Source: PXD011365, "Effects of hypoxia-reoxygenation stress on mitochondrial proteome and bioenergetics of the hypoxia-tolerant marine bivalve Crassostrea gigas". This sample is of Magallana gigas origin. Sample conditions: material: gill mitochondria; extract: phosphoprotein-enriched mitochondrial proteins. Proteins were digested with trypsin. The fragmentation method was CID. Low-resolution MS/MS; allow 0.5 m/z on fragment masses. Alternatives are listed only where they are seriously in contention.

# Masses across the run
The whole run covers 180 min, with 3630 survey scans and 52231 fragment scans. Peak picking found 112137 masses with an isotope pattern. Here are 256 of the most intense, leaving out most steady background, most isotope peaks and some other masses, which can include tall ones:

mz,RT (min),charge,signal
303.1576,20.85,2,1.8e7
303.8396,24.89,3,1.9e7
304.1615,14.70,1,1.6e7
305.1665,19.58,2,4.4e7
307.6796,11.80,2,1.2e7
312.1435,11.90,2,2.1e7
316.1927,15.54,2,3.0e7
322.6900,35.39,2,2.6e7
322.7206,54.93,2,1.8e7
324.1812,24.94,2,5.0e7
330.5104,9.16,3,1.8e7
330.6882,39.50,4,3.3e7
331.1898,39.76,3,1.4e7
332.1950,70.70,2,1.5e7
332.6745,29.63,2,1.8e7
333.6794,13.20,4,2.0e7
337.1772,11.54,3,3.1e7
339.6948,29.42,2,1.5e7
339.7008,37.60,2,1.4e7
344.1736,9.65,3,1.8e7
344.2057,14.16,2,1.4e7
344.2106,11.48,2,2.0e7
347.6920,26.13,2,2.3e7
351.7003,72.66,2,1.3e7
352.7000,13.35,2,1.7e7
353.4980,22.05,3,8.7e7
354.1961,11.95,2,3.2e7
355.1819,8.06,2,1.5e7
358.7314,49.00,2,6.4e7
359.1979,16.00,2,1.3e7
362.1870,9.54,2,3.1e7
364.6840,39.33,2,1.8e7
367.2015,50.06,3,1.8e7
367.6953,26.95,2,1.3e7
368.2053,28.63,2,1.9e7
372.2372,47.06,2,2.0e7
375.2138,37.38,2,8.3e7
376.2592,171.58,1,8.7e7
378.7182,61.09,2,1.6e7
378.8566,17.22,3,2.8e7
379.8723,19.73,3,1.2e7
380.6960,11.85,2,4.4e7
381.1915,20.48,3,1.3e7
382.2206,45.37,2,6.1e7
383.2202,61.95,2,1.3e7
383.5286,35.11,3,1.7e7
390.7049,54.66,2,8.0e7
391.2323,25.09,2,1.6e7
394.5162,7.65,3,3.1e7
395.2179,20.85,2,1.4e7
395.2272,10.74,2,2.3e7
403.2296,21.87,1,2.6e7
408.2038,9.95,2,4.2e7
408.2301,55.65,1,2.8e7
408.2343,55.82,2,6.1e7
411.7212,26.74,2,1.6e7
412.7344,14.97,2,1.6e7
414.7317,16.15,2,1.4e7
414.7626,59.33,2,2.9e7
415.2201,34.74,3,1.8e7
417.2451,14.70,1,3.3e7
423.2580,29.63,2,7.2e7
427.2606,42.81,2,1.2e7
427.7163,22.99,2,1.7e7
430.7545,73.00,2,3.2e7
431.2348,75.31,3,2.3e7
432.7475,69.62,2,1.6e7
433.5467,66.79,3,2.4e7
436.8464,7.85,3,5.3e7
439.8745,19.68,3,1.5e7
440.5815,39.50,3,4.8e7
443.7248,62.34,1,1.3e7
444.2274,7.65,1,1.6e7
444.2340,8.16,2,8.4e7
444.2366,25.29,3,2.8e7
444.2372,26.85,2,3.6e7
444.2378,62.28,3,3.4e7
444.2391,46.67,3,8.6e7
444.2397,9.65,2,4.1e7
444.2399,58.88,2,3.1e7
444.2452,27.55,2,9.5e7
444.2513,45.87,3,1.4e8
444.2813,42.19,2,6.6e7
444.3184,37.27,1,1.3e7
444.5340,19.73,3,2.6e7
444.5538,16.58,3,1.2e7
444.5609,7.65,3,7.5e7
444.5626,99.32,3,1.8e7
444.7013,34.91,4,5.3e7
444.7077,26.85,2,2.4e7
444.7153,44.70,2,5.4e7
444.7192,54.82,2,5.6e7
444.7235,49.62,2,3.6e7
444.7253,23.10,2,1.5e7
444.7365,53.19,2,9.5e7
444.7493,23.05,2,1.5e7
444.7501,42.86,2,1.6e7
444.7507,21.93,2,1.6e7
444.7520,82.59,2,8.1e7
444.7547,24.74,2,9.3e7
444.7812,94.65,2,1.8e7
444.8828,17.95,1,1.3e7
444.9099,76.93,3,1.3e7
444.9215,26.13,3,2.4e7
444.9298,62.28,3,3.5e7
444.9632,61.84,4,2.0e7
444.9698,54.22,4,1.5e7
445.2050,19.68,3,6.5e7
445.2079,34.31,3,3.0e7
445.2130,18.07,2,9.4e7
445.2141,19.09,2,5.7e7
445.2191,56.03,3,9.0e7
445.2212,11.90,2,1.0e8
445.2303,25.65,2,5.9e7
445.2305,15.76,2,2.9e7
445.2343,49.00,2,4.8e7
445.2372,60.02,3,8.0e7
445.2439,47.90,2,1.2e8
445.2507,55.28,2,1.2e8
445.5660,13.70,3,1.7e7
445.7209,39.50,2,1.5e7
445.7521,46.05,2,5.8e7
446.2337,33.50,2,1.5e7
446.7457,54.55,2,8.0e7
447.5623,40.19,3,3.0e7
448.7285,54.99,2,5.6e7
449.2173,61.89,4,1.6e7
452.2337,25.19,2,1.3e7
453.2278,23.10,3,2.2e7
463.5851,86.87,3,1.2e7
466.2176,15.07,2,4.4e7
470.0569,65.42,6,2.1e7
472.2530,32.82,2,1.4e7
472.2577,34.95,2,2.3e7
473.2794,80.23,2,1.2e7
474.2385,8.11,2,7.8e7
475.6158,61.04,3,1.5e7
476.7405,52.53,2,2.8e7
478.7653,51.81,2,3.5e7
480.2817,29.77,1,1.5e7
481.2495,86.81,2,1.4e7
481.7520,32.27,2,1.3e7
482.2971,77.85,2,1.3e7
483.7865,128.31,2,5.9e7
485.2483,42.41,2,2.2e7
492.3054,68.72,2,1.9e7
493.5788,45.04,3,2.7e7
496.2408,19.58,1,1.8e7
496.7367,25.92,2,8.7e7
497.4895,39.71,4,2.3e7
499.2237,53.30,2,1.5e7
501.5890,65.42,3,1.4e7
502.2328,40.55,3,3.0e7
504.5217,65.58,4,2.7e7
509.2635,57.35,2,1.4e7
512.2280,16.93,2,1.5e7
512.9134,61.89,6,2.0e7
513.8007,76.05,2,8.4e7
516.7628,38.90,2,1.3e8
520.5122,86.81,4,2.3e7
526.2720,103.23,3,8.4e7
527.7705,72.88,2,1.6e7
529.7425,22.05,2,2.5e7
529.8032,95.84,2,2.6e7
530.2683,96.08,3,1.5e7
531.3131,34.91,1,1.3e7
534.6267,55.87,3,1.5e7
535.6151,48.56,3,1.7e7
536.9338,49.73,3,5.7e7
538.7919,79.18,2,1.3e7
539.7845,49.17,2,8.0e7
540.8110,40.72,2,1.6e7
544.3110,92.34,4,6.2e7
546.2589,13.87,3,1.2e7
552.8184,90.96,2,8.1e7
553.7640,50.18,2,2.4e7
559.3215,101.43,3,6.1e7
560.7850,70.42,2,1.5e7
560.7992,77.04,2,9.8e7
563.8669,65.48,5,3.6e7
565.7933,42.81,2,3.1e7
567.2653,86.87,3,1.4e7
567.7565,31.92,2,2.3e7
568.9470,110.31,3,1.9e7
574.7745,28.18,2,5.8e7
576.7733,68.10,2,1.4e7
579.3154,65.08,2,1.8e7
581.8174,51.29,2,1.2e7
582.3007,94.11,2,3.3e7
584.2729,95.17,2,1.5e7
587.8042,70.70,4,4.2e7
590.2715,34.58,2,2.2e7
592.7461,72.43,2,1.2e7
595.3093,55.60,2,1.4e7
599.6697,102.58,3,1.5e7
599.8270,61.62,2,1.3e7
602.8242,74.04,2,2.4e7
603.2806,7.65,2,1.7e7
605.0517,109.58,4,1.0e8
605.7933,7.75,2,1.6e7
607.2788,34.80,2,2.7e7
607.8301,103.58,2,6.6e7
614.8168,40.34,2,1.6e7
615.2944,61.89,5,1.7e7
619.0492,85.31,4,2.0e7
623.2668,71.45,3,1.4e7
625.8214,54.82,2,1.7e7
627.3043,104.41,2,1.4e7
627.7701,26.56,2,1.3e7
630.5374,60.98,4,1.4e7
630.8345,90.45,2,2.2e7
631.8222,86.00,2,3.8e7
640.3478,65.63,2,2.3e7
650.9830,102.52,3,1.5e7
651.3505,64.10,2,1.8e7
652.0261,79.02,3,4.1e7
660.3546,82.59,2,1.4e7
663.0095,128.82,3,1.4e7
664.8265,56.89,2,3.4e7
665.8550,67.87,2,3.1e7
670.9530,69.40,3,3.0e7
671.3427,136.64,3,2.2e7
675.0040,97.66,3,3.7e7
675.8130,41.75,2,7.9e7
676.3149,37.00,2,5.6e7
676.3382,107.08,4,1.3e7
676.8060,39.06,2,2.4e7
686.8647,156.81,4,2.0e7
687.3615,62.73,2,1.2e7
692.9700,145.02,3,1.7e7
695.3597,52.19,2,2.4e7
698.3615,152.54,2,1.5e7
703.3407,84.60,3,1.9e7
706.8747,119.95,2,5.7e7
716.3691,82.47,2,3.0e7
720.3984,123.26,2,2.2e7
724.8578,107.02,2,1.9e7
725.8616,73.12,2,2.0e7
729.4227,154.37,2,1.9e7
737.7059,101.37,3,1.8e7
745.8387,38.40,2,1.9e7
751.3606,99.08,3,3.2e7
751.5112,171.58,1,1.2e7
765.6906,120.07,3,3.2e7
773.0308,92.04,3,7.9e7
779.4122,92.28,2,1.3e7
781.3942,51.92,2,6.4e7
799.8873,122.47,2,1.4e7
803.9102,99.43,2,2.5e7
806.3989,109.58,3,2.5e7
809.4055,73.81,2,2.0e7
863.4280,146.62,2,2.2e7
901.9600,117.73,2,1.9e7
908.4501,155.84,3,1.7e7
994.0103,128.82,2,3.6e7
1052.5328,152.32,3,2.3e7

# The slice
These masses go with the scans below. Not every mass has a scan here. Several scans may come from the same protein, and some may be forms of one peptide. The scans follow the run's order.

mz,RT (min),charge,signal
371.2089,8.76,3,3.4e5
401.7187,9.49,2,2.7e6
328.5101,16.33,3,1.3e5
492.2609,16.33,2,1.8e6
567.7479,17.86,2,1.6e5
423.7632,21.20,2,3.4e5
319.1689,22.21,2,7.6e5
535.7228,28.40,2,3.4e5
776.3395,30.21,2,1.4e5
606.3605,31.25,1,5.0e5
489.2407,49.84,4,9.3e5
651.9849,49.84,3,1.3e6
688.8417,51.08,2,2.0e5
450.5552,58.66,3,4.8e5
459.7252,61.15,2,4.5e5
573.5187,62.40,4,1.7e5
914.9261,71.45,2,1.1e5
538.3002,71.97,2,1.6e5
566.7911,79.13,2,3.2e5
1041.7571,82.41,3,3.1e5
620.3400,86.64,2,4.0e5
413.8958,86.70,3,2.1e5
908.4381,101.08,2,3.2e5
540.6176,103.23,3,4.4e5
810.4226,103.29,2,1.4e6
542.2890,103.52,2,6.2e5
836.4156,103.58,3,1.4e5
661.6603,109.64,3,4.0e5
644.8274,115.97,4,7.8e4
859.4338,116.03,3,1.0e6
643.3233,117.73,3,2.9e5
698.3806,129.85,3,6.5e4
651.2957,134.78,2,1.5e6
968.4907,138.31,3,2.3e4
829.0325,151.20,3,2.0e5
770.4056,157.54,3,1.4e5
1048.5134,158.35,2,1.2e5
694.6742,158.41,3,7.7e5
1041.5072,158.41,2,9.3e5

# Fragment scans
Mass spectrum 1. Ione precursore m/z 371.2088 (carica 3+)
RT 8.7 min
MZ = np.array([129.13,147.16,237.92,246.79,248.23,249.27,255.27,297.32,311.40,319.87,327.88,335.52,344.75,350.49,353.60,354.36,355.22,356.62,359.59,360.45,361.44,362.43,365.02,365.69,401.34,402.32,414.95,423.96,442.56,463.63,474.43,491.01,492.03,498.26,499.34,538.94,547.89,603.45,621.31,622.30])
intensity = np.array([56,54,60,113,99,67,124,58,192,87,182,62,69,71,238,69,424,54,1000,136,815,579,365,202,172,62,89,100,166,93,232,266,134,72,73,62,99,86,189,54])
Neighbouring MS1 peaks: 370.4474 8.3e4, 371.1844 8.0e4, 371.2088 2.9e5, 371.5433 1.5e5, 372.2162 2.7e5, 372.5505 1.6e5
Assignment: KHQDEILTK - 0.99
Protein: Kynurenine 3-monooxygenase (KMO, A0A8W8HU96, Magallana gigas)
What each peak is: 129.13 (y1-H2O) | 147.16 (y1) | 237.92 (y4(2+)) | 248.23 (y2) | 255.27 (b4(2+)) | 319.87 (b5(2+)) | 359.59 (y6(2+)) | 361.44 (y3) | 414.95 (y7-H2O(2+)) | 423.96 (y7(2+) or b7-H2O(2+)) | 474.43 (y4) | 603.45 (y5)

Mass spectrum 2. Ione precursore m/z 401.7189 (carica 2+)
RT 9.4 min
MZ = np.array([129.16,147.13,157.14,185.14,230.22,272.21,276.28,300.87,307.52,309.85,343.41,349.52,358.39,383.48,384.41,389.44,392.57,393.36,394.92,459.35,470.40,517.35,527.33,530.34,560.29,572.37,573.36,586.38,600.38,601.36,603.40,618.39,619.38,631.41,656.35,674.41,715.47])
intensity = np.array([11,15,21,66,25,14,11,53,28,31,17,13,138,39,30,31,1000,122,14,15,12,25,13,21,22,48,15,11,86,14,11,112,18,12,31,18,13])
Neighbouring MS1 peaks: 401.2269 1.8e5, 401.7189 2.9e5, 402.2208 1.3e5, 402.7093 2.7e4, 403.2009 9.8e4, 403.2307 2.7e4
Assignment: SPTQIEK - 0.99
Protein: Sushi, von Willebrand factor type A, EGF and pentraxin domain-containing protein 1 (A0A8W8JPW8, Magallana gigas)
What each peak is: 157.14 (a2) | 185.14 (b2) | 300.87 (y5-H2O(2+)) | 309.85 (y5(2+)) | 358.39 (y6(2+)) | 389.44 (y3) | 392.57 (precursor-H2O(2+)) | 517.35 (y4) | 527.33 (b5) | 600.38 (y5-H2O) | 618.39 (y5) | 619.38 (y5 13C) | 656.35 (b6)

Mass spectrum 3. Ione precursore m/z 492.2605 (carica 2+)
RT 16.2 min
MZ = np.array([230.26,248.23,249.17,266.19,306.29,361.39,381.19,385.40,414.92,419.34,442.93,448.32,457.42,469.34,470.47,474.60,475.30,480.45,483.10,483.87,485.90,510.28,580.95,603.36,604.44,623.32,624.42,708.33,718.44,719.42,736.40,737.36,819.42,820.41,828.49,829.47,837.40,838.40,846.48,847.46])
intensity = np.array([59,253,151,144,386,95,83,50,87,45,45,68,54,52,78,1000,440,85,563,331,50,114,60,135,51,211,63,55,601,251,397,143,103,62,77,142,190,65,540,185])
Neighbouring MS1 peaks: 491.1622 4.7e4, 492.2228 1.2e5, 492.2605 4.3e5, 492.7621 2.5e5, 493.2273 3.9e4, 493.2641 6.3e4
Compared with scan 1, the neutral mass is about 128.10 Da lighter. Recurring here: that scan's y2, y3, y4 and y5.
Assignment: HQDEILTK - 0.99
Protein: Kynurenine 3-monooxygenase (KMO, A0A8W8HU96, Magallana gigas)
What each peak is: 230.26 (y2-H2O) | 248.23 (y2) | 266.19 (b2) | 361.39 (y3) | 381.19 (b3) | 414.92 (y7-H2O(2+)) | 419.34 (b7(2+)) | 457.42 (y4-NH3) | 474.60 (y4) | 483.10 (precursor-H2O(2+)) | 510.28 (b4) | 603.36 (y5) | 604.44 (y5 13C) | 623.32 (b5) | 624.42 (b5 13C) | 708.33 (a6) | 718.44 (y6) | 736.40 (b6) | 737.36 (b6 13C) | 819.42 (b7-H2O) | 828.49 (y7-H2O) | 829.47 (y7-NH3) | 837.40 (b7) | 838.40 (b7 13C) | 846.48 (y7) | 847.46 (y7 13C)

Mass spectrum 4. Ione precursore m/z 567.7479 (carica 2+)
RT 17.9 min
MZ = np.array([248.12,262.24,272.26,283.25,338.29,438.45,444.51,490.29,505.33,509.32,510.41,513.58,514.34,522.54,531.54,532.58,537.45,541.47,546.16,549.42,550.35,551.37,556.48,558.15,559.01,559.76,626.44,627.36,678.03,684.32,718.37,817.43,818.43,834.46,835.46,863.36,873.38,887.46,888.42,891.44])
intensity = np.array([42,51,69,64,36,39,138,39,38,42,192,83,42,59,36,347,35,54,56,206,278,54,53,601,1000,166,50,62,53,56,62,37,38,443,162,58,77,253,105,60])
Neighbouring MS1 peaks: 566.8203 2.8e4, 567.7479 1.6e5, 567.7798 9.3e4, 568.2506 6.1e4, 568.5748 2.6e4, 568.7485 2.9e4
Assignment: C[Carbamidomethyl]SPYHVEDK - 0.98
Protein: Kynurenine 3-monooxygenase (KMO, A0A8W8HU96, Magallana gigas)
What each peak is: 248.12 (b2) | 262.24 (y2) | 444.51 (y7(2+)) | 559.01 (precursor-H2O(2+)) | 873.38 (b7) | 887.46 (y7) | 888.42 (y7 13C)

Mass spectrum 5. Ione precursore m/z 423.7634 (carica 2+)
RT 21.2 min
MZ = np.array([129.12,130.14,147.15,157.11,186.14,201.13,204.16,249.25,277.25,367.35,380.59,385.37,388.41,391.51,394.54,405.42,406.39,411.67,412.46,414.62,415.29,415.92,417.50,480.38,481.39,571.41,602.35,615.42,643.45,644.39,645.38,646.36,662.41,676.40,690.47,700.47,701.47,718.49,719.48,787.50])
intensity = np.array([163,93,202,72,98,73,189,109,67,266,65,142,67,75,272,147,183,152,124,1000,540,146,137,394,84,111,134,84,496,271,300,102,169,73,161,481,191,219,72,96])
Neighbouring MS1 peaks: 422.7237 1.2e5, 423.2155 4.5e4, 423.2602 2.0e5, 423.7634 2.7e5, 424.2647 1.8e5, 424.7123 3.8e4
Assignment: RPILYGK - 0.99
Protein: Kynurenine 3-monooxygenase (KMO, A0A8W8HU96, Magallana gigas)
What each peak is: 129.12 (y1-H2O or a1) | 147.15 (y1) | 186.14 (y2-H2O) | 204.16 (y2) | 367.35 (b3 or y3) | 414.62 (precursor-H2O(2+)) | 480.38 (y4) | 481.39 (y4 13C) | 615.42 (a5) | 643.45 (b5) | 644.39 (b5 13C) | 690.47 (y6) | 700.47 (b6) | 701.47 (b6 13C)

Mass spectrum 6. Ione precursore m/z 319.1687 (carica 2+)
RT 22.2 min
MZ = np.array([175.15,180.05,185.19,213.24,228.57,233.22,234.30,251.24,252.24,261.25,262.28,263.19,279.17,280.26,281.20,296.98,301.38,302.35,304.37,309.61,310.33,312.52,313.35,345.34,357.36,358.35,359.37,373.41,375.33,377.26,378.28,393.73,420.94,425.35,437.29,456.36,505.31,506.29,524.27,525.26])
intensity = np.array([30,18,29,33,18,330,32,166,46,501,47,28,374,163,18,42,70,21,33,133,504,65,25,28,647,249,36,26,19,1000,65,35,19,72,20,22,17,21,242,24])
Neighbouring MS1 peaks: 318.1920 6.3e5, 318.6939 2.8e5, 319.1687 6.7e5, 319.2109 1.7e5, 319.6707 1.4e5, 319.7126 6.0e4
Assignment: no reliable match

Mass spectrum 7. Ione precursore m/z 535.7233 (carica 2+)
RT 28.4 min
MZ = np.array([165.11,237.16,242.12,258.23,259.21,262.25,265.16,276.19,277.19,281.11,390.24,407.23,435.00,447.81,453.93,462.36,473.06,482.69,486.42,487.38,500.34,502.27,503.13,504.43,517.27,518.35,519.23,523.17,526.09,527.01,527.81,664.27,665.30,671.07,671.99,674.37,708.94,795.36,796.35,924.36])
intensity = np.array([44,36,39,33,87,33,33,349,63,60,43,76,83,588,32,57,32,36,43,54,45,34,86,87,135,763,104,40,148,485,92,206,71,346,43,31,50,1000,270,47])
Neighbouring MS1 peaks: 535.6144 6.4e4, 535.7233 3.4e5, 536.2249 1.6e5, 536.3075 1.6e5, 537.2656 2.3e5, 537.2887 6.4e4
Assignment: FQMC[Carbamidomethyl]NQDK - 0.99
Protein: Cytochrome c oxidase subunit 6B1 (CGI_10012919, K1REQ4, Magallana gigas)
What each peak is: 258.23 (b2-H2O) | 259.21 (b2-NH3) | 262.25 (y2) | 276.19 (b2) | 407.23 (b3) | 462.36 (y7(2+)) | 486.42 (y4-H2O) | 504.43 (y4) | 527.01 (precursor-H2O(2+)) | 664.27 (y5) | 665.30 (y5 13C) | 795.36 (y6) | 796.35 (y6 13C) | 924.36 (b7)

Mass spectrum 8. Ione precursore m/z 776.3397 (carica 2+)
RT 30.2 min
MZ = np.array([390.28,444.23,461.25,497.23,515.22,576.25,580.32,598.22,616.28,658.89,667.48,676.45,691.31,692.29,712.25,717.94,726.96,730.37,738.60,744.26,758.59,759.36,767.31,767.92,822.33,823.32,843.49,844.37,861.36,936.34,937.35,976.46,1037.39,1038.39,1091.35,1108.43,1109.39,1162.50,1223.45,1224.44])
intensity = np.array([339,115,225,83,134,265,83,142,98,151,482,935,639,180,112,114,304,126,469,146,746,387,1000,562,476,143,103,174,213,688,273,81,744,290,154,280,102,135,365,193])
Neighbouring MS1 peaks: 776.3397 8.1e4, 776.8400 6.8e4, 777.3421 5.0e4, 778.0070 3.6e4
Assignment: VTQDATNMDDASQR - 0.99
Protein: protein kinase C (A0A8W8KLA2, Magallana gigas)
What each peak is: 390.28 (y3) | 444.23 (b4) | 461.25 (y4) | 497.23 (b5-H2O) | 515.22 (b5) | 576.25 (y5) | 598.22 (b6-H2O) | 616.28 (b6) | 676.45 (y12(2+)) | 691.31 (y6) | 692.29 (y6 13C) | 712.25 (b7-H2O) | 717.94 (y13-H2O(2+)) | 726.96 (y13(2+)) | 730.37 (b7) | 767.31 (precursor-H2O(2+)) | 822.33 (y7) | 823.32 (y7 13C) | 844.37 (b8-NH3) | 861.36 (b8) | 936.34 (y8) | 937.35 (y8 13C) | 976.46 (b9) | 1037.39 (y9) | 1038.39 (y9 13C) | 1091.35 (b10) | 1108.43 (y10) | 1109.39 (y10 13C) | 1162.50 (b11) | 1223.45 (y11) | 1224.44 (y11 13C)

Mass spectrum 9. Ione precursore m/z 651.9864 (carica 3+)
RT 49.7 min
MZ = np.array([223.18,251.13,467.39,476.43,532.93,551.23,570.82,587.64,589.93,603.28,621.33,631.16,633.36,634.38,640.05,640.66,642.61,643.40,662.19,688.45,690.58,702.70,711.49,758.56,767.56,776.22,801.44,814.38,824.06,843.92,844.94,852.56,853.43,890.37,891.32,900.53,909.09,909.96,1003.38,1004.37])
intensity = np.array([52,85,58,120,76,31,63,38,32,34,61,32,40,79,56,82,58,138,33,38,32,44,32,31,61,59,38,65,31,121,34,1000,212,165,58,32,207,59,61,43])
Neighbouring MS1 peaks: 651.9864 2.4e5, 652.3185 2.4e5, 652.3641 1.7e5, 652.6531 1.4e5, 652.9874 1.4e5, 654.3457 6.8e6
Assignment: HIGIEYTHINNEEQTR - 0.99
Protein: 2-oxoglutarate dehydrogenase, mitochondrial (A0A8W8HLX2, Magallana gigas)
What each peak is: 223.18 (a2) | 251.13 (b2) | 476.43 (b8(2+)) | 532.93 (b9(2+)) | 570.82 (y9(2+)) | 589.93 (b10(2+)) | 621.33 (y10(2+)) | 662.19 (y5) | 711.49 (b12(2+)) | 776.22 (y6) | 814.38 (b7) | 824.06 (y13(2+)) | 852.56 (y14(2+)) | 890.37 (y7) | 891.32 (y7 13C) | 909.09 (y15(2+)) | 1003.38 (y8) | 1004.37 (y8 13C)

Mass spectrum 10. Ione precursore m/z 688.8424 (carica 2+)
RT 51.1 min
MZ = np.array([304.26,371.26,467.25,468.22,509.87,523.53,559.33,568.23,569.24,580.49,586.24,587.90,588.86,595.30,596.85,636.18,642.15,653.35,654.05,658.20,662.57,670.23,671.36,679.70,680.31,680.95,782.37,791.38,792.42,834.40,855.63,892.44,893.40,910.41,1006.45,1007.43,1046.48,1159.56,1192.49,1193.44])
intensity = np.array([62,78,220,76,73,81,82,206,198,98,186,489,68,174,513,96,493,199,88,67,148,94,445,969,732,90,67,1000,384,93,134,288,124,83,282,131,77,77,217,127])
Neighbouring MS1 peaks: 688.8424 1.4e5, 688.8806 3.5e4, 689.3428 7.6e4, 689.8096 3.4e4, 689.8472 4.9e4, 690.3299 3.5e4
Assignment: AIGENTPVQYER - 0.99
Protein: G_PROTEIN_RECEP_F1_2 domain-containing protein (CGI_10007698, K1PDT2, Magallana gigas)
What each peak is: 304.26 (y2) | 371.26 (b4) | 467.25 (y3 or b5-H2O) | 559.33 (y9-H2O(2+)) | 568.23 (b6-H2O or y9(2+)) | 586.24 (b6) | 587.90 (y10-H2O(2+)) | 595.30 (y4) | 596.85 (y10(2+)) | 653.35 (y11(2+)) | 679.70 (precursor-H2O(2+)) | 782.37 (b8) | 791.38 (y6) | 792.42 (y6 13C) | 892.44 (y7) | 910.41 (b9) | 1006.45 (y8) | 1007.43 (y8 13C) | 1192.49 (y10) | 1193.44 (y10 13C)

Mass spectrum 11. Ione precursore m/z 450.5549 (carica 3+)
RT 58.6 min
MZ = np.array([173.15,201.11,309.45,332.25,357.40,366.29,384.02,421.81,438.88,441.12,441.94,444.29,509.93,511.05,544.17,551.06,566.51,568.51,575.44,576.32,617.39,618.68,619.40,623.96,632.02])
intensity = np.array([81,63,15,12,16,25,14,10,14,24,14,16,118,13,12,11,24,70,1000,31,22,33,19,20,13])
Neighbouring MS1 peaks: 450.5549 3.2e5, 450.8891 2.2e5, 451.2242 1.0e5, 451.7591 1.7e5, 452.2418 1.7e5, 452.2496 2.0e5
Assignment: SLMLSSHNFGEK - 0.90
Protein: 2-oxoglutarate dehydrogenase, mitochondrial (A0A8W8HLX2, Magallana gigas)
What each peak is: 173.15 (a2) | 201.11 (b2) | 366.29 (y6(2+)) | 509.93 (y9(2+)) | 566.51 (y10-H2O(2+)) | 575.44 (y10(2+))

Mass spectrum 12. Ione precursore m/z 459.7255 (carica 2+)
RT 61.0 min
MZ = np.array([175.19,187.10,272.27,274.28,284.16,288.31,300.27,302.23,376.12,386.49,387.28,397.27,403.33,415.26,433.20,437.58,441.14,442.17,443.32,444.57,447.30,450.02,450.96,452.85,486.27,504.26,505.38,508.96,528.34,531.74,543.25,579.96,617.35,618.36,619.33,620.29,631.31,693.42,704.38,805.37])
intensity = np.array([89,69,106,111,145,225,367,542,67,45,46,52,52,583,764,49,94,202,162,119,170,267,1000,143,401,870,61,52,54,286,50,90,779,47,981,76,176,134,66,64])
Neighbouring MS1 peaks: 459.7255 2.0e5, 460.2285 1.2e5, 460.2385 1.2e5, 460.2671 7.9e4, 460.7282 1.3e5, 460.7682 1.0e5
Assignment: DWLAGSNR - 0.99
Protein: Coronin (A0A8W8L221, Magallana gigas)
What each peak is: 175.19 (y1) | 274.28 (a2) | 284.16 (b2-H2O) | 302.23 (b2) | 376.12 (y3) | 387.28 (a3) | 397.27 (b3-H2O) | 415.26 (b3) | 433.20 (y4) | 450.96 (precursor-H2O(2+)) | 486.27 (b4) | 504.26 (y5) | 505.38 (y5 13C) | 543.25 (b5) | 617.35 (y6) | 618.36 (y6 13C)

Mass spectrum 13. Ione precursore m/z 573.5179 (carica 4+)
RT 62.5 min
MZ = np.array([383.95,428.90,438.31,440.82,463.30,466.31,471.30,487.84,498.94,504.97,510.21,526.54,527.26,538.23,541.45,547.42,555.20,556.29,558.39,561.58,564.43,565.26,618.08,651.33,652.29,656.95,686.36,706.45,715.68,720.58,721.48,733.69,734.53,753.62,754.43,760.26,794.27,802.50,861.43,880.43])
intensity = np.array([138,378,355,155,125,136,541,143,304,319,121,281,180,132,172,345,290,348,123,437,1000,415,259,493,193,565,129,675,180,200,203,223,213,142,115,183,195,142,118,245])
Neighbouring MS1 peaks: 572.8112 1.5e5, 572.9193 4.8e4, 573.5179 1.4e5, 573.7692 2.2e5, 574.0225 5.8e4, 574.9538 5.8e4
Assignment: RN[Deamidated]GHNENDNPYVTQPIMYK - 0.60; alternatively RNGHNEN[Deamidated]DNPYVTQPIMYK - 0.10; alternatively RNGHN[Deamidated]ENDNPYVTQPIMYK - 0.10; alternatively RNGHNENDN[Deamidated]PYVTQPIMYK - 0.10
Same sequence; the site is what is uncertain.
Protein: 2-oxoglutarate dehydrogenase, mitochondrial (A0A8W8HLX2, Magallana gigas)
What each peak is for the leading candidate: 466.31 (b4) | 471.30 (b12(3+)) | 504.97 (b13(3+)) | 651.33 (y5) | 652.29 (y5 13C) | 656.95 (b11(2+)) | 706.45 (b12(2+)) | 880.43 (y7)

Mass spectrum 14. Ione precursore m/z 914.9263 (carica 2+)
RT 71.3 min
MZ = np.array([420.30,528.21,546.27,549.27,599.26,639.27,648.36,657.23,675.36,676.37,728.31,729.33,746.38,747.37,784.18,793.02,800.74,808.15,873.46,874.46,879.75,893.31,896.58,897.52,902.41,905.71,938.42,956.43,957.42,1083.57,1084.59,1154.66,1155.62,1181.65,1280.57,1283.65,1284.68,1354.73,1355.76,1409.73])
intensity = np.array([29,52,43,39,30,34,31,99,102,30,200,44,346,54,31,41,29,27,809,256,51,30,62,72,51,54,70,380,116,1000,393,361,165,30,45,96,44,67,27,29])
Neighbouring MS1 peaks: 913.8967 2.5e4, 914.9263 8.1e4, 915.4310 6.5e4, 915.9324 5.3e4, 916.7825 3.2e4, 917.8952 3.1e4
Assignment: DETEAEAPIPQVESGEK - 0.99
Protein: NADH dehydrogenase [ubiquinone] iron-sulfur protein 3, mitochondrial (CGI_10010919, K1Q3W3, Magallana gigas)
What each peak is: 420.30 (y4) | 528.21 (b5-H2O) | 546.27 (b5) | 549.27 (y5) | 648.36 (y6) | 657.23 (b6-H2O) | 675.36 (b6) | 676.37 (b6 13C) | 728.31 (b7-H2O) | 746.38 (b7) | 747.37 (b7 13C) | 793.02 (y15(2+)) | 873.46 (y8) | 874.46 (y8 13C) | 938.42 (b9-H2O) | 956.43 (b9) | 957.42 (b9 13C) | 1083.57 (y10) | 1084.59 (y10 13C) | 1154.66 (y11) | 1155.62 (y11 13C) | 1181.65 (b11) | 1280.57 (b12) | 1283.65 (y12) | 1284.68 (y12 13C) | 1354.73 (y13) | 1355.76 (y13 13C) | 1409.73 (b13)

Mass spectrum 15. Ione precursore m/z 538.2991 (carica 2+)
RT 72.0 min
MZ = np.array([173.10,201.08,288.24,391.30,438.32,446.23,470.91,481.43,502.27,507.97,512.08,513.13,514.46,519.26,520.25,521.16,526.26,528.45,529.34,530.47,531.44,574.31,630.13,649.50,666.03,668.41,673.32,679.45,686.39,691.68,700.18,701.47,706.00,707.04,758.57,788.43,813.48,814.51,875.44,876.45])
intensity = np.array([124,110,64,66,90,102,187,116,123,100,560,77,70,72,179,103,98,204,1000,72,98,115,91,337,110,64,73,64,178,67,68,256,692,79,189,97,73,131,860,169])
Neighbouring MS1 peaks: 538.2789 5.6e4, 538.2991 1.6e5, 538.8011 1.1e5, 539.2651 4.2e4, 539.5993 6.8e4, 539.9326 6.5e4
Assignment: SLSDVQSIVK - 0.90
Protein: protein kinase C (A0A8W8KLA2, Magallana gigas)
What each peak is: 173.10 (a2) | 201.08 (b2) | 288.24 (b3) | 438.32 (y8(2+)) | 446.23 (y4) | 502.27 (b5) | 529.34 (precursor-H2O(2+)) | 574.31 (y5) | 630.13 (b6) | 673.32 (y6) | 700.18 (b7-NH3) | 788.43 (y7) | 813.48 (b8-NH3) | 875.44 (y8) | 876.45 (y8 13C)

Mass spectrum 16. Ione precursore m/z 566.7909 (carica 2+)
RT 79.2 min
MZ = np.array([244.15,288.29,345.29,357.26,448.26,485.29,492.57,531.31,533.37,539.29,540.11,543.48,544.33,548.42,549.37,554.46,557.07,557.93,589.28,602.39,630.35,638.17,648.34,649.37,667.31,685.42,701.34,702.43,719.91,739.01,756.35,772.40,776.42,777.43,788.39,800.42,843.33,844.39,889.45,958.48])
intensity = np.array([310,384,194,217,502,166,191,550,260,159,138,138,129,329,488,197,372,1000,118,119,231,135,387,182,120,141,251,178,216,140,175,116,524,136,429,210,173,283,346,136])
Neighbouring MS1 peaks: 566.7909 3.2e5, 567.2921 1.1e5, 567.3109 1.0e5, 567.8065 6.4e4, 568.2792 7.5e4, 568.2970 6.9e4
Assignment: DQIQSISWR - 0.99
Protein: Coronin (A0A8W8L221, Magallana gigas)
What each peak is: 244.15 (b2) | 357.26 (b3) | 448.26 (y3) | 485.29 (b4) | 557.93 (precursor-H2O(2+)) | 630.35 (y5-H2O) | 648.34 (y5) | 649.37 (y5 13C) | 667.31 (b6-H2O) | 685.42 (b6) | 772.40 (b7) | 776.42 (y6) | 777.43 (y6 13C) | 889.45 (y7) | 958.48 (b8)

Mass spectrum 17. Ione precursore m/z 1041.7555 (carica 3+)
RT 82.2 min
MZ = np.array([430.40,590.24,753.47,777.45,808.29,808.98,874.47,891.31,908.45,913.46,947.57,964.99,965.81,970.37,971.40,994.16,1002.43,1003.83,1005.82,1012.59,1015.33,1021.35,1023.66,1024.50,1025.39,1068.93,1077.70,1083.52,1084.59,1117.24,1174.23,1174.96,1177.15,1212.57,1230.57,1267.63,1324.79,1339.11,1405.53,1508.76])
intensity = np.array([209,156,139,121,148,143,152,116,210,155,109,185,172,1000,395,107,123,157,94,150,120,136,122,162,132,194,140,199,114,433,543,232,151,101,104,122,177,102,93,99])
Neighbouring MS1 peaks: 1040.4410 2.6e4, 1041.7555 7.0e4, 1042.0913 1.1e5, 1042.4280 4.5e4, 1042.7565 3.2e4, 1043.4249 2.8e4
Assignment: TTLC[Carbamidomethyl]STLNC[Carbamidomethyl]GSNAQC[Carbamidomethyl]NEEIGC[Carbamidomethyl]YC[Carbamidomethyl]PEGK - 0.99
Protein: Sushi, von Willebrand factor type A, EGF and pentraxin domain-containing protein 1 (A0A8W8JPW8, Magallana gigas)
What each peak is: 430.40 (y4) | 590.24 (y5) | 753.47 (y6) | 777.45 (b7) | 808.29 (y13(2+)) | 874.47 (b8-NH3) | 891.31 (b8) | 913.46 (y7) | 947.57 (b17-H2O(2+)) | 964.99 (y16(2+)) | 970.37 (y8) | 971.40 (y8 13C) | 1021.35 (b18(2+)) | 1077.70 (b19(2+)) | 1083.52 (y9) | 1084.59 (y9 13C) | 1117.24 (y19(2+)) | 1174.23 (y20(2+)) | 1177.15 (b21-H2O(2+)) | 1212.57 (y10) | 1230.57 (y21(2+)) | 1267.63 (b22(2+)) | 1324.79 (y23(2+)) | 1508.76 (b14)

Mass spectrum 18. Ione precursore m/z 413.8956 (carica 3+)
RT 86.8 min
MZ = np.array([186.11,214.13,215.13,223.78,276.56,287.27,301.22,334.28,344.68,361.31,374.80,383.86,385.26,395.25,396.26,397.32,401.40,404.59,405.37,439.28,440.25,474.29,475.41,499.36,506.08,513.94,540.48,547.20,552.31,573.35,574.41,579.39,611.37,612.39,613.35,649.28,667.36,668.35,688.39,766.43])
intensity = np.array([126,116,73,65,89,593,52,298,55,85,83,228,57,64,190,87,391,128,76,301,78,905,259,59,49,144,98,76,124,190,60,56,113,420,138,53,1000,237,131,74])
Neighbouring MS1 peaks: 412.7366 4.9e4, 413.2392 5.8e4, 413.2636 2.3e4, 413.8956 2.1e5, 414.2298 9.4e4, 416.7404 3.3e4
Assignment: RGFIVDLYEK - 0.99
Protein: Kynurenine 3-monooxygenase (KMO, A0A8W8HU96, Magallana gigas)
What each peak is: 186.11 (a2) | 214.13 (b2) | 287.27 (b5(2+)) | 334.28 (y5(2+)) | 344.68 (b6(2+)) | 361.31 (b3) | 374.80 (y6-H2O(2+)) | 383.86 (y6(2+)) | 401.40 (b7(2+)) | 439.28 (y3) | 474.29 (b4) | 475.41 (b4 13C) | 513.94 (y8(2+)) | 547.20 (b9(2+)) | 552.31 (y4) | 573.35 (b5) | 574.41 (b5 13C) | 667.36 (y5) | 668.35 (y5 13C) | 688.39 (b6) | 766.43 (y6)

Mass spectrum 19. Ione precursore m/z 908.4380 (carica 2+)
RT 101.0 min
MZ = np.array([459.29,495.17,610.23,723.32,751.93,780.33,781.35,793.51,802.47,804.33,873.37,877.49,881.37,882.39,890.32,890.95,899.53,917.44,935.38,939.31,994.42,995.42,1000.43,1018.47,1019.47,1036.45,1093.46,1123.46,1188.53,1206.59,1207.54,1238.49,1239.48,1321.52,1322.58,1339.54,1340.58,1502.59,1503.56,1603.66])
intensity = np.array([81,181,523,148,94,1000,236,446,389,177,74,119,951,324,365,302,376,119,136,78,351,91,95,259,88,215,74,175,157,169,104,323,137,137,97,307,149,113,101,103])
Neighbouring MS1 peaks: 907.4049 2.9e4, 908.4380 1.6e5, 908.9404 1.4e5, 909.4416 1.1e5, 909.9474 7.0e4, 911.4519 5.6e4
Assignment: VLTYTDELTGLDSTC[Carbamidomethyl]K - 0.99
Protein: NADH dehydrogenase [ubiquinone] iron-sulfur protein 3, mitochondrial (CGI_10010919, K1Q3W3, Magallana gigas)
What each peak is: 459.29 (b4-H2O) | 495.17 (y4) | 610.23 (y5) | 723.32 (y6) | 751.93 (y13(2+)) | 780.33 (y7) | 781.35 (y7 13C) | 793.51 (y14-H2O(2+)) | 802.47 (y14(2+)) | 804.33 (b7-H2O) | 881.37 (y8) | 882.39 (y8 13C) | 899.53 (precursor-H2O(2+)) | 917.44 (b8-H2O) | 935.38 (b8) | 994.42 (y9) | 995.42 (y9 13C) | 1018.47 (b9-H2O) | 1019.47 (b9-H2O 13C) | 1036.45 (b9) | 1093.46 (b10) | 1123.46 (y10) | 1188.53 (b11-H2O) | 1206.59 (b11) | 1207.54 (b11 13C) | 1238.49 (y11) | 1239.48 (y11 13C) | 1321.52 (b12 or y12-H2O) | 1339.54 (y12) | 1340.58 (y12 13C) | 1502.59 (y13) | 1503.56 (y13 13C) | 1603.66 (y14)

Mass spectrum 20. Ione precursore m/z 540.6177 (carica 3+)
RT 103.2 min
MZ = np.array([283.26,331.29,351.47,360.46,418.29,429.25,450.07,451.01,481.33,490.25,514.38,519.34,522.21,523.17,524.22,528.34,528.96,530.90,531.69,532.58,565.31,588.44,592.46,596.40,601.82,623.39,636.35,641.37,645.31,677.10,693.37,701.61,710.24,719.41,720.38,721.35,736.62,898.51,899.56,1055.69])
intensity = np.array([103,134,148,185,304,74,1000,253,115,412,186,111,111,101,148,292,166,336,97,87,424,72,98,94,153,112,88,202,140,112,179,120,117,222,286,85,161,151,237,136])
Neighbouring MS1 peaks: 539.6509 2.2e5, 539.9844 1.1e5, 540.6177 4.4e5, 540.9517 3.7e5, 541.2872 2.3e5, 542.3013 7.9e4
Assignment: TVDLIVGNDGAFSGVR - 0.99
Protein: Kynurenine 3-monooxygenase (KMO, A0A8W8HU96, Magallana gigas)
What each peak is: 283.26 (y5(2+)) | 331.29 (y3) | 418.29 (y4) | 429.25 (b4) | 481.33 (y10-H2O(2+)) | 490.25 (y10(2+)) | 514.38 (a5) | 519.34 (b11-H2O(2+)) | 528.34 (b11(2+)) | 530.90 (y11-H2O(2+)) | 565.31 (y5) | 596.40 (y12(2+)) | 601.82 (b12(2+)) | 623.39 (b6-H2O) | 636.35 (y6) | 641.37 (b6) | 645.31 (b13(2+)) | 693.37 (y7) | 710.24 (y14(2+)) | 1055.69 (b11)

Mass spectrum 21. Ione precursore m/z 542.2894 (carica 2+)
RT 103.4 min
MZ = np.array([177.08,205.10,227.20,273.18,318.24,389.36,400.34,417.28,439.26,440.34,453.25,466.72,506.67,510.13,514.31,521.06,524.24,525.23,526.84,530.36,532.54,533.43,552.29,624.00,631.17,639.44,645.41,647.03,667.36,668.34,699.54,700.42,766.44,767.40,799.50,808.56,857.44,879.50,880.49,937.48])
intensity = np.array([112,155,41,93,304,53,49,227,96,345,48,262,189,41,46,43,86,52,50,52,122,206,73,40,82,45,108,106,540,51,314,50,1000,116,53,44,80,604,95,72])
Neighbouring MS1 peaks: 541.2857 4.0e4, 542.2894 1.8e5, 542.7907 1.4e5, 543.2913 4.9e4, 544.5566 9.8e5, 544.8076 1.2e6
Against scan 18, this peptide measures about 156.10 Da lighter. Shared peaks include scan 18's y3, y4, y5 and y6. Moved by the same mass: that scan's b3 to 205.10 (b2 here), b4 to 318.24 (b3 here), b5 to 417.28 (b4 here).
Assignment: GFIVDLYEK - 0.99
Protein: Kynurenine 3-monooxygenase (KMO, A0A8W8HU96, Magallana gigas)
What each peak is: 177.08 (a2) | 205.10 (b2) | 318.24 (b3) | 389.36 (a4) | 417.28 (b4) | 439.26 (y3) | 440.34 (y7(2+)) | 514.31 (b5-H2O) | 533.43 (precursor-H2O(2+)) | 552.29 (y4) | 645.41 (b6) | 667.36 (y5) | 668.34 (y5 13C) | 766.44 (y6) | 767.40 (y6 13C) | 808.56 (b7) | 879.50 (y7) | 880.49 (y7 13C) | 937.48 (b8)

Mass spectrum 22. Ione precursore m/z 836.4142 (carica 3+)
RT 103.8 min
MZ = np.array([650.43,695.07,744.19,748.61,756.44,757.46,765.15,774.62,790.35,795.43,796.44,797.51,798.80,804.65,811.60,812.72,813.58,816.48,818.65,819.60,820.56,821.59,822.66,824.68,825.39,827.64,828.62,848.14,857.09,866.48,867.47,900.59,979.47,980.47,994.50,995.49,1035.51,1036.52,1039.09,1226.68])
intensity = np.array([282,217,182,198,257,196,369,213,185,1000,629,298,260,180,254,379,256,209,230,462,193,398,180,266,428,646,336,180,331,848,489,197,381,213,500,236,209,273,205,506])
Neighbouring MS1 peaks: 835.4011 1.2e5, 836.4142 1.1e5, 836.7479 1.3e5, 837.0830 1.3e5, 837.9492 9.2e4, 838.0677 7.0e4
Assignment: IGHNSEDLITVNGYQAPNFYVR - 0.90
Protein: Neurexin-4 (CGI_10021955, K1Q109, Magallana gigas)
What each peak is: 748.61 (b14-H2O(2+)) | 765.15 (y13(2+)) | 795.43 (y6) | 796.44 (y6 13C) | 798.80 (y21(3+)) | 821.59 (y14(2+) or b15(2+)) | 848.14 (b16-H2O(2+)) | 857.09 (b16(2+)) | 866.48 (y7) | 867.47 (y7 13C) | 979.47 (b9) | 980.47 (b9 13C) | 994.50 (y8) | 995.49 (y8 13C)

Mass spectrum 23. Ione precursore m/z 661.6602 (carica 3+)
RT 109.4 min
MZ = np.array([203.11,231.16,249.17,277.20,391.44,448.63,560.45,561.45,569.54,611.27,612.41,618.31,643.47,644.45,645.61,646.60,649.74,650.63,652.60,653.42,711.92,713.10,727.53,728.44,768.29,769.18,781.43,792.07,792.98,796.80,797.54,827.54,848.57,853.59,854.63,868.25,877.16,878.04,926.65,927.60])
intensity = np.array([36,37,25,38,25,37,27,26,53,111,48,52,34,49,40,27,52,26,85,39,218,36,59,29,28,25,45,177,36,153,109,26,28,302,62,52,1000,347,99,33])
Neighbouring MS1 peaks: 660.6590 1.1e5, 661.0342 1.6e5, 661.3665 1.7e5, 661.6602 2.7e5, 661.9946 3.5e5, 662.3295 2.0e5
Assignment: MVGLEDTVLEN[Deamidated]GIPMHAR - 0.95
Protein: a variant or close relative of Kynurenine 3-monooxygenase (KMO, A0A8W8HU96, Magallana gigas)
What each peak is: 203.11 (a2) | 231.16 (b2) | 611.27 (y5) | 612.41 (y5 13C) | 727.53 (y13(2+)) | 781.43 (y7) | 792.07 (y14(2+) or b15-H2O(2+)) | 848.57 (y15(2+)) | 877.16 (y16(2+)) | 926.65 (y17(2+))

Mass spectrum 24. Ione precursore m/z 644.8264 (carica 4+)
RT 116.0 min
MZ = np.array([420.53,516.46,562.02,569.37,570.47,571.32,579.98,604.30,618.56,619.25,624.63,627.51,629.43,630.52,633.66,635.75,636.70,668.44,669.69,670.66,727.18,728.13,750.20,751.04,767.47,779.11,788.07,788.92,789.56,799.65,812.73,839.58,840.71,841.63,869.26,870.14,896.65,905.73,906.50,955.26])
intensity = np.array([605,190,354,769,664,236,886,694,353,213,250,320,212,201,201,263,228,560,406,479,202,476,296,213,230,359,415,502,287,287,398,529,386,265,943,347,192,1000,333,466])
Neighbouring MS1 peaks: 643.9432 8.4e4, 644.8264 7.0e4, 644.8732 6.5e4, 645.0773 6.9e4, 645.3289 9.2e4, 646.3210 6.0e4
Assignment: VINAPIFHVNADYPEEVVYVC[Carbamidomethyl]K - 0.90
Protein: 2-oxoglutarate dehydrogenase, mitochondrial (A0A8W8HLX2, Magallana gigas)
What each peak is: 569.37 (y4) | 668.44 (y5) | 728.13 (b13(2+)) | 767.47 (y6) | 788.92 (y20(3+)) | 896.65 (y7 or b16-H2O(2+)) | 905.73 (b16(2+)) | 955.26 (b17(2+))

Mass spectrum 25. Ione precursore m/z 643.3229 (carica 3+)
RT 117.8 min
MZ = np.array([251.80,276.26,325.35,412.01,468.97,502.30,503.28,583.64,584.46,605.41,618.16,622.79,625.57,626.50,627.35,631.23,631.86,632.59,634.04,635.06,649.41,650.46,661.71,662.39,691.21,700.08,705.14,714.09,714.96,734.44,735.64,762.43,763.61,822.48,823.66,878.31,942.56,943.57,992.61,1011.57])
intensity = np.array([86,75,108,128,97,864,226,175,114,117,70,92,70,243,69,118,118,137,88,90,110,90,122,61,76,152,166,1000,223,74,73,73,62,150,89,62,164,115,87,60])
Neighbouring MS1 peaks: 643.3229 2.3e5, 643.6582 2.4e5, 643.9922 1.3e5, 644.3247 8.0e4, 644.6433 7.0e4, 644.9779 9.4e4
Assignment: VRLEYFQDDLFPETR - 0.90
Protein: Coronin (A0A8W8L221, Magallana gigas)
What each peak is: 251.80 (y4(2+)) | 276.26 (y2) | 325.35 (y5(2+)) | 468.97 (b7(2+)) | 502.30 (y4) | 503.28 (y4 13C) | 583.64 (b9(2+)) | 625.57 (y10-H2O(2+)) | 649.41 (y5) | 705.14 (b11-H2O(2+)) | 714.09 (b11(2+)) | 992.61 (y8)

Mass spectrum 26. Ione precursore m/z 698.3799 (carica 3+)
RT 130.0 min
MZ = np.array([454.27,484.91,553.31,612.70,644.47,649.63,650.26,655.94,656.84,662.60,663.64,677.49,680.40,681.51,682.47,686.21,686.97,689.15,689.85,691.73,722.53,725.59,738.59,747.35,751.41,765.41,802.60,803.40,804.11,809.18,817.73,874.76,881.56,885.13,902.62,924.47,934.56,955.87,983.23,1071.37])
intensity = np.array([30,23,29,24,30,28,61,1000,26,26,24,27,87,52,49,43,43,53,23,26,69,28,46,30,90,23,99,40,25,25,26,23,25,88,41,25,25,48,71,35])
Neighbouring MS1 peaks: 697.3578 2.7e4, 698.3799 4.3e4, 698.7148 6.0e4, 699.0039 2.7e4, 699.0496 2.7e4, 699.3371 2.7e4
Assignment: GAPVYLEEHEPNIIASLLK - 0.90
Protein: Rho-GAP domain-containing protein (A0A8W8NJ77, Magallana gigas)
What each peak is: 484.91 (y9(2+)) | 644.47 (y6) | 655.94 (y17(3+)) | 725.59 (b13(2+)) | 885.13 (y15(2+)) | 934.56 (y16(2+)) | 983.23 (y17(2+))

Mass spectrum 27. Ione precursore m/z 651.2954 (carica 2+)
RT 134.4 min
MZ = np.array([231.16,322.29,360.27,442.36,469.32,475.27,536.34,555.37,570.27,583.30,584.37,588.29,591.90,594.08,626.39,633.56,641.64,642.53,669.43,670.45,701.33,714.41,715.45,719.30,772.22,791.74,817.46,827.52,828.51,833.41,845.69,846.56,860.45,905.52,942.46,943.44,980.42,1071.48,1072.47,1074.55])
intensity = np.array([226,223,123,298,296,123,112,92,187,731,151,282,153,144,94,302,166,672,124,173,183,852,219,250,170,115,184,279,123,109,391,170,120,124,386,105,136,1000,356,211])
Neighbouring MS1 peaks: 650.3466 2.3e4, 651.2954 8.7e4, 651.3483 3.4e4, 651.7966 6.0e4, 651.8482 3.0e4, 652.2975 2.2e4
Assignment: TEEDLMNFFR - 0.99
Protein: Kynurenine 3-monooxygenase (KMO, A0A8W8HU96, Magallana gigas)
What each peak is: 231.16 (b2) | 322.29 (y2) | 360.27 (b3) | 469.32 (y3) | 475.27 (b4) | 536.34 (y8(2+)) | 570.27 (b5-H2O) | 583.30 (y4) | 584.37 (y4 13C) | 588.29 (b5) | 642.53 (precursor-H2O(2+)) | 701.33 (b6-H2O) | 714.41 (y5) | 715.45 (y5 13C) | 719.30 (b6) | 827.52 (y6) | 828.51 (y6 13C) | 833.41 (b7) | 942.46 (y7) | 943.44 (y7 13C) | 980.42 (b8) | 1071.48 (y8) | 1072.47 (y8 13C)

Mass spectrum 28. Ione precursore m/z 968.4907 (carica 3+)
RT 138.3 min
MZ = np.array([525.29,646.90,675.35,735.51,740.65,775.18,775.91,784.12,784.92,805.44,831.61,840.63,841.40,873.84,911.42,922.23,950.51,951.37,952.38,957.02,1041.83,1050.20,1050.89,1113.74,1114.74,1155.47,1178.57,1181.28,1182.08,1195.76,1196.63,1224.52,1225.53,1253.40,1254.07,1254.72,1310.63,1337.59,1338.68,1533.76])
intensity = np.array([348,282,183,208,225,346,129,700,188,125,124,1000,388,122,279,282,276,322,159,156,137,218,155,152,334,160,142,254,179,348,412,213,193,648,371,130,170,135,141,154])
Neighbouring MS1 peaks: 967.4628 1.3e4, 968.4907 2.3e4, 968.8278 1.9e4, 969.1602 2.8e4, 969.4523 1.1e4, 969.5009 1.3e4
Assignment: ATLLDYQQQYIPHGYMELTIPPSPK - 0.90
Protein: Kynurenine 3-monooxygenase (KMO, A0A8W8HU96, Magallana gigas)
What each peak is: 525.29 (y5) | 735.51 (y13(2+)) | 784.12 (y14(2+)) | 805.44 (b7) | 831.61 (y15-H2O(2+)) | 840.63 (y15(2+)) | 911.42 (y23(3+)) | 922.23 (y16(2+)) | 1050.20 (y18(2+)) | 1181.28 (b20-H2O(2+)) | 1195.76 (y20(2+)) | 1196.63 (a10) | 1224.52 (b10) | 1225.53 (b10 13C) | 1253.40 (y21(2+)) | 1337.59 (b11) | 1338.68 (b11 13C)

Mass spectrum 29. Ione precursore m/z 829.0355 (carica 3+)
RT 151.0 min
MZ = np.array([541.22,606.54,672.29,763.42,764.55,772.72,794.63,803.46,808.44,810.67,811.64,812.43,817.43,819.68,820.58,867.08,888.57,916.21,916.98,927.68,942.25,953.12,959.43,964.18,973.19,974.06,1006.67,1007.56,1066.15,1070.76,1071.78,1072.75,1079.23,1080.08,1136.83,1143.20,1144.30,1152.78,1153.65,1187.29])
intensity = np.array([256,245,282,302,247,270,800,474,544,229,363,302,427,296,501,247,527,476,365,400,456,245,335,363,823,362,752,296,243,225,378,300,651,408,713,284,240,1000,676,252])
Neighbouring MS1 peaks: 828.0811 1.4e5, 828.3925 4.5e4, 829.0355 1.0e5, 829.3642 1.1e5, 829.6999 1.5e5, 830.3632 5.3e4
Assignment: unidentified

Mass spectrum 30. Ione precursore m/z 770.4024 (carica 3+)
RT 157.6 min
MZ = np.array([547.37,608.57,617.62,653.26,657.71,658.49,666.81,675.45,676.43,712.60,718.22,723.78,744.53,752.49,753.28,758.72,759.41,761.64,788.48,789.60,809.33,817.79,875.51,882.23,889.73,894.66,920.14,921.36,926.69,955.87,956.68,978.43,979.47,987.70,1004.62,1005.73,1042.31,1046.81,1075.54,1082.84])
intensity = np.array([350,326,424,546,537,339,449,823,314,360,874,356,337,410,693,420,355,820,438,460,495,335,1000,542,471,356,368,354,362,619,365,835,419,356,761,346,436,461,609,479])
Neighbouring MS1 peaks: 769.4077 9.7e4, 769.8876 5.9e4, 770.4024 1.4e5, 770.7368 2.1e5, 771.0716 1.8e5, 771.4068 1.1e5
Assignment: WPTHPGLVQAFAESIQSELAK - 0.99
Protein: Ferrochelatase (A0A8W8P4L2, Magallana gigas)
What each peak is: 547.37 (y5) | 675.45 (y6) | 676.43 (y6 13C) | 761.64 (b14(2+)) | 788.48 (y7) | 817.79 (y15(2+) or b15(2+)) | 875.51 (y8) | 882.23 (b16(2+)) | 894.66 (y17(2+)) | 1004.62 (y9) | 1005.73 (y9 13C) | 1046.81 (b19(2+)) | 1075.54 (y10)

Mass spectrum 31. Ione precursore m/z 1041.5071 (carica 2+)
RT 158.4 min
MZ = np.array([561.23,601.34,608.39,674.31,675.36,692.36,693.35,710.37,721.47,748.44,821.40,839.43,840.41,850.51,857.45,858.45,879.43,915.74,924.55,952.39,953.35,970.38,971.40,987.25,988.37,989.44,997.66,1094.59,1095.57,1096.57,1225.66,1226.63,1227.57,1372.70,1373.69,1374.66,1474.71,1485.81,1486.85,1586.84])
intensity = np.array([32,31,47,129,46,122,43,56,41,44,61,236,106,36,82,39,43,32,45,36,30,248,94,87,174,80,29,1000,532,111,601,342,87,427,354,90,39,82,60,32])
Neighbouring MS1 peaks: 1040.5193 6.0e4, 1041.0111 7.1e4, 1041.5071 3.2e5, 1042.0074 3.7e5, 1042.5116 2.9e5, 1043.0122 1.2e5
Assignment: SFTC[Carbamidomethyl]TLFMPFEIFNSIK - 0.99
Protein: Kynurenine 3-monooxygenase (KMO, A0A8W8HU96, Magallana gigas)
What each peak is: 608.39 (y5) | 692.36 (b6-H2O) | 710.37 (b6) | 721.47 (y6) | 839.43 (b7-H2O) | 840.41 (b7-H2O 13C) | 850.51 (y7) | 857.45 (b7) | 858.45 (b7 13C) | 924.55 (y15(2+)) | 970.38 (b8-H2O) | 971.40 (b8-H2O 13C) | 988.37 (b8) | 989.44 (b8 13C) | 997.66 (y8) | 1094.59 (y9) | 1095.57 (y9 13C) | 1225.66 (y10) | 1226.63 (y10 13C) | 1372.70 (y11) | 1373.69 (y11 13C) | 1474.71 (b12) | 1485.81 (y12) | 1486.85 (y12 13C) | 1586.84 (y13)

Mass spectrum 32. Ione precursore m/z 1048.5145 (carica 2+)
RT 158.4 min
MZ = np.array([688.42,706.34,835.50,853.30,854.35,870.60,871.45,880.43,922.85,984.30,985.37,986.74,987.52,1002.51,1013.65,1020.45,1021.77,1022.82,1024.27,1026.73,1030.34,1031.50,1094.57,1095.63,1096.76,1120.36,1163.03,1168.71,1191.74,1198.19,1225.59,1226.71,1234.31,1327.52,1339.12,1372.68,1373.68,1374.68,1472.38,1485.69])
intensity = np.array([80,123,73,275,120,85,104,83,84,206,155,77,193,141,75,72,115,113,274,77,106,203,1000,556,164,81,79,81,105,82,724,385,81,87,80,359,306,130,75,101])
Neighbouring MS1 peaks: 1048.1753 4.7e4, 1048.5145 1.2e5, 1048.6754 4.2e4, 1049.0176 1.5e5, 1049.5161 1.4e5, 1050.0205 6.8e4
Assignment: SFTC[Propionamide]TLFMPFEIFNSIK - 0.35
Protein: Kynurenine 3-monooxygenase (KMO, A0A8W8HU96, Magallana gigas), if the peptide is right
What each peak is: 706.34 (b6-H2O) | 853.30 (b7-H2O) | 854.35 (b7-H2O 13C) | 871.45 (b7) | 1002.51 (b8) | 1094.57 (y9) | 1095.63 (y9 13C) | 1225.59 (y10) | 1226.71 (y10 13C) | 1372.68 (y11) | 1373.68 (y11 13C) | 1485.69 (y12)

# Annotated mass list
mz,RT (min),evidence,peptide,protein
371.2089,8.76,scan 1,KHQDEILTK,KMO
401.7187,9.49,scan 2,SPTQIEK,"Sushi, von Willebrand factor type A, EGF and pentraxin domain-containing protein 1 (A0A8W8JPW8)"
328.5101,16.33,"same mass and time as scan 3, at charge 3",HQDEILTK,KMO
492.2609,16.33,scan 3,HQDEILTK,KMO
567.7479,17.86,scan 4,C[Carbamidomethyl]SPYHVEDK,KMO
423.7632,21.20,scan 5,RPILYGK,KMO
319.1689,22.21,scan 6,unlabelled,-
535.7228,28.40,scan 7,FQMC[Carbamidomethyl]NQDK,Cytochrome c oxidase subunit 6B1 (K1REQ4)
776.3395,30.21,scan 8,VTQDATNMDDASQR,protein kinase C (A0A8W8KLA2)
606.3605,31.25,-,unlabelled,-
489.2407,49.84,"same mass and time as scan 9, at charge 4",HIGIEYTHINNEEQTR,"2-oxoglutarate dehydrogenase, mitochondrial (A0A8W8HLX2)"
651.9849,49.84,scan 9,HIGIEYTHINNEEQTR,"2-oxoglutarate dehydrogenase, mitochondrial (A0A8W8HLX2)"
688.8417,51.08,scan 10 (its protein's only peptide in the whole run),AIGENTPVQYER,G_PROTEIN_RECEP_F1_2 domain-containing protein (K1PDT2) (rests on one peptide)
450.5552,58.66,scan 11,SLMLSSHNFGEK,"2-oxoglutarate dehydrogenase, mitochondrial (A0A8W8HLX2)"
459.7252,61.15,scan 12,DWLAGSNR,Coronin (A0A8W8L221)
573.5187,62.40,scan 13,RN[Deamidated]GHNENDNPYVTQPIMYK (site uncertain),"2-oxoglutarate dehydrogenase, mitochondrial (A0A8W8HLX2)"
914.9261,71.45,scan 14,DETEAEAPIPQVESGEK,"NADH dehydrogenase [ubiquinone] iron-sulfur protein 3, mitochondrial (K1Q3W3)"
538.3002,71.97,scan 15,SLSDVQSIVK,protein kinase C (A0A8W8KLA2)
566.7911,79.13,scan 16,DQIQSISWR,Coronin (A0A8W8L221)
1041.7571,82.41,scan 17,TTLC[Carbamidomethyl]STLNC[Carbamidomethyl]GSNAQC[Carbamidomethyl]NEEIGC[Carbamidomethyl]YC[Carbamidomethyl]PEGK,"Sushi, von Willebrand factor type A, EGF and pentraxin domain-containing protein 1 (A0A8W8JPW8)"
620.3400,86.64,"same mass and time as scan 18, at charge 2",RGFIVDLYEK,KMO
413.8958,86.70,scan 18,RGFIVDLYEK,KMO
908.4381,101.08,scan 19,VLTYTDELTGLDSTC[Carbamidomethyl]K,"NADH dehydrogenase [ubiquinone] iron-sulfur protein 3, mitochondrial (K1Q3W3)"
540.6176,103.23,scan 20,TVDLIVGNDGAFSGVR,KMO
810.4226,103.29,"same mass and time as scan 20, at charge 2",TVDLIVGNDGAFSGVR,KMO
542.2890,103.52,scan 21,GFIVDLYEK,KMO
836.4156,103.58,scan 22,IGHNSEDLITVNGYQAPNFYVR,Neurexin-4 (K1Q109)
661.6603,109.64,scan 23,MVGLEDTVLEN[Deamidated]GIPMHAR,a variant or close relative of KMO
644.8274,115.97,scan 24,VINAPIFHVNADYPEEVVYVC[Carbamidomethyl]K,"2-oxoglutarate dehydrogenase, mitochondrial (A0A8W8HLX2)"
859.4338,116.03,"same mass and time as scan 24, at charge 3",VINAPIFHVNADYPEEVVYVC[Carbamidomethyl]K,"2-oxoglutarate dehydrogenase, mitochondrial (A0A8W8HLX2)"
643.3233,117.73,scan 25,VRLEYFQDDLFPETR,Coronin (A0A8W8L221)
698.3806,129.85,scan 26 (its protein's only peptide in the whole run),GAPVYLEEHEPNIIASLLK,Rho-GAP domain-containing protein (A0A8W8NJ77) (rests on one peptide)
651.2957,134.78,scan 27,TEEDLMNFFR,KMO
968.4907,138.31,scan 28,ATLLDYQQQYIPHGYMELTIPPSPK,KMO
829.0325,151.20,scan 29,unlabelled,-
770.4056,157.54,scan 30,WPTHPGLVQAFAESIQSELAK,Ferrochelatase (A0A8W8P4L2)
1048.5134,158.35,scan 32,SFTC[Propionamide]TLFMPFEIFNSIK (only a guess),"KMO, if the peptide is right"
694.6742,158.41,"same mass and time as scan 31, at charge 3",SFTC[Carbamidomethyl]TLFMPFEIFNSIK,KMO
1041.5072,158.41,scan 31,SFTC[Carbamidomethyl]TLFMPFEIFNSIK,KMO

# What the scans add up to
- Scans 1, 3, 4, 5, 18, 20, 21, 23, 27, 28 and 31: 11 peptides of Kynurenine 3-monooxygenase (KMO, A0A8W8HU96, Magallana gigas) or of its close relatives. Scan 32 may belong here too.
- Scans 2 and 17: 2 peptides of Sushi, von Willebrand factor type A, EGF and pentraxin domain-containing protein 1 (A0A8W8JPW8, Magallana gigas). These scans cover residues 497-523 and 722-728 of its 1293 residues.
- Scans 8 and 15: 2 peptides of protein kinase C (A0A8W8KLA2, Magallana gigas). These scans cover residues 74-83 and 194-207 of its 1005 residues.
- Scans 9, 11, 13 and 24: 4 peptides of 2-oxoglutarate dehydrogenase, mitochondrial (A0A8W8HLX2, Magallana gigas). These scans cover residues 139-150, 189-204, 439-460 and 482-500 of its 1287 residues.
- Scans 12, 16 and 25: 3 peptides of Coronin (A0A8W8L221, Magallana gigas). These scans cover residues 192-200, 867-881 and 892-899 of its 975 residues.
- Scans 14 and 19: 2 peptides of NADH dehydrogenase [ubiquinone] iron-sulfur protein 3, mitochondrial (CGI_10010919, K1Q3W3, Magallana gigas). These scans cover residues 146-161 and 252-268 of its 269 residues.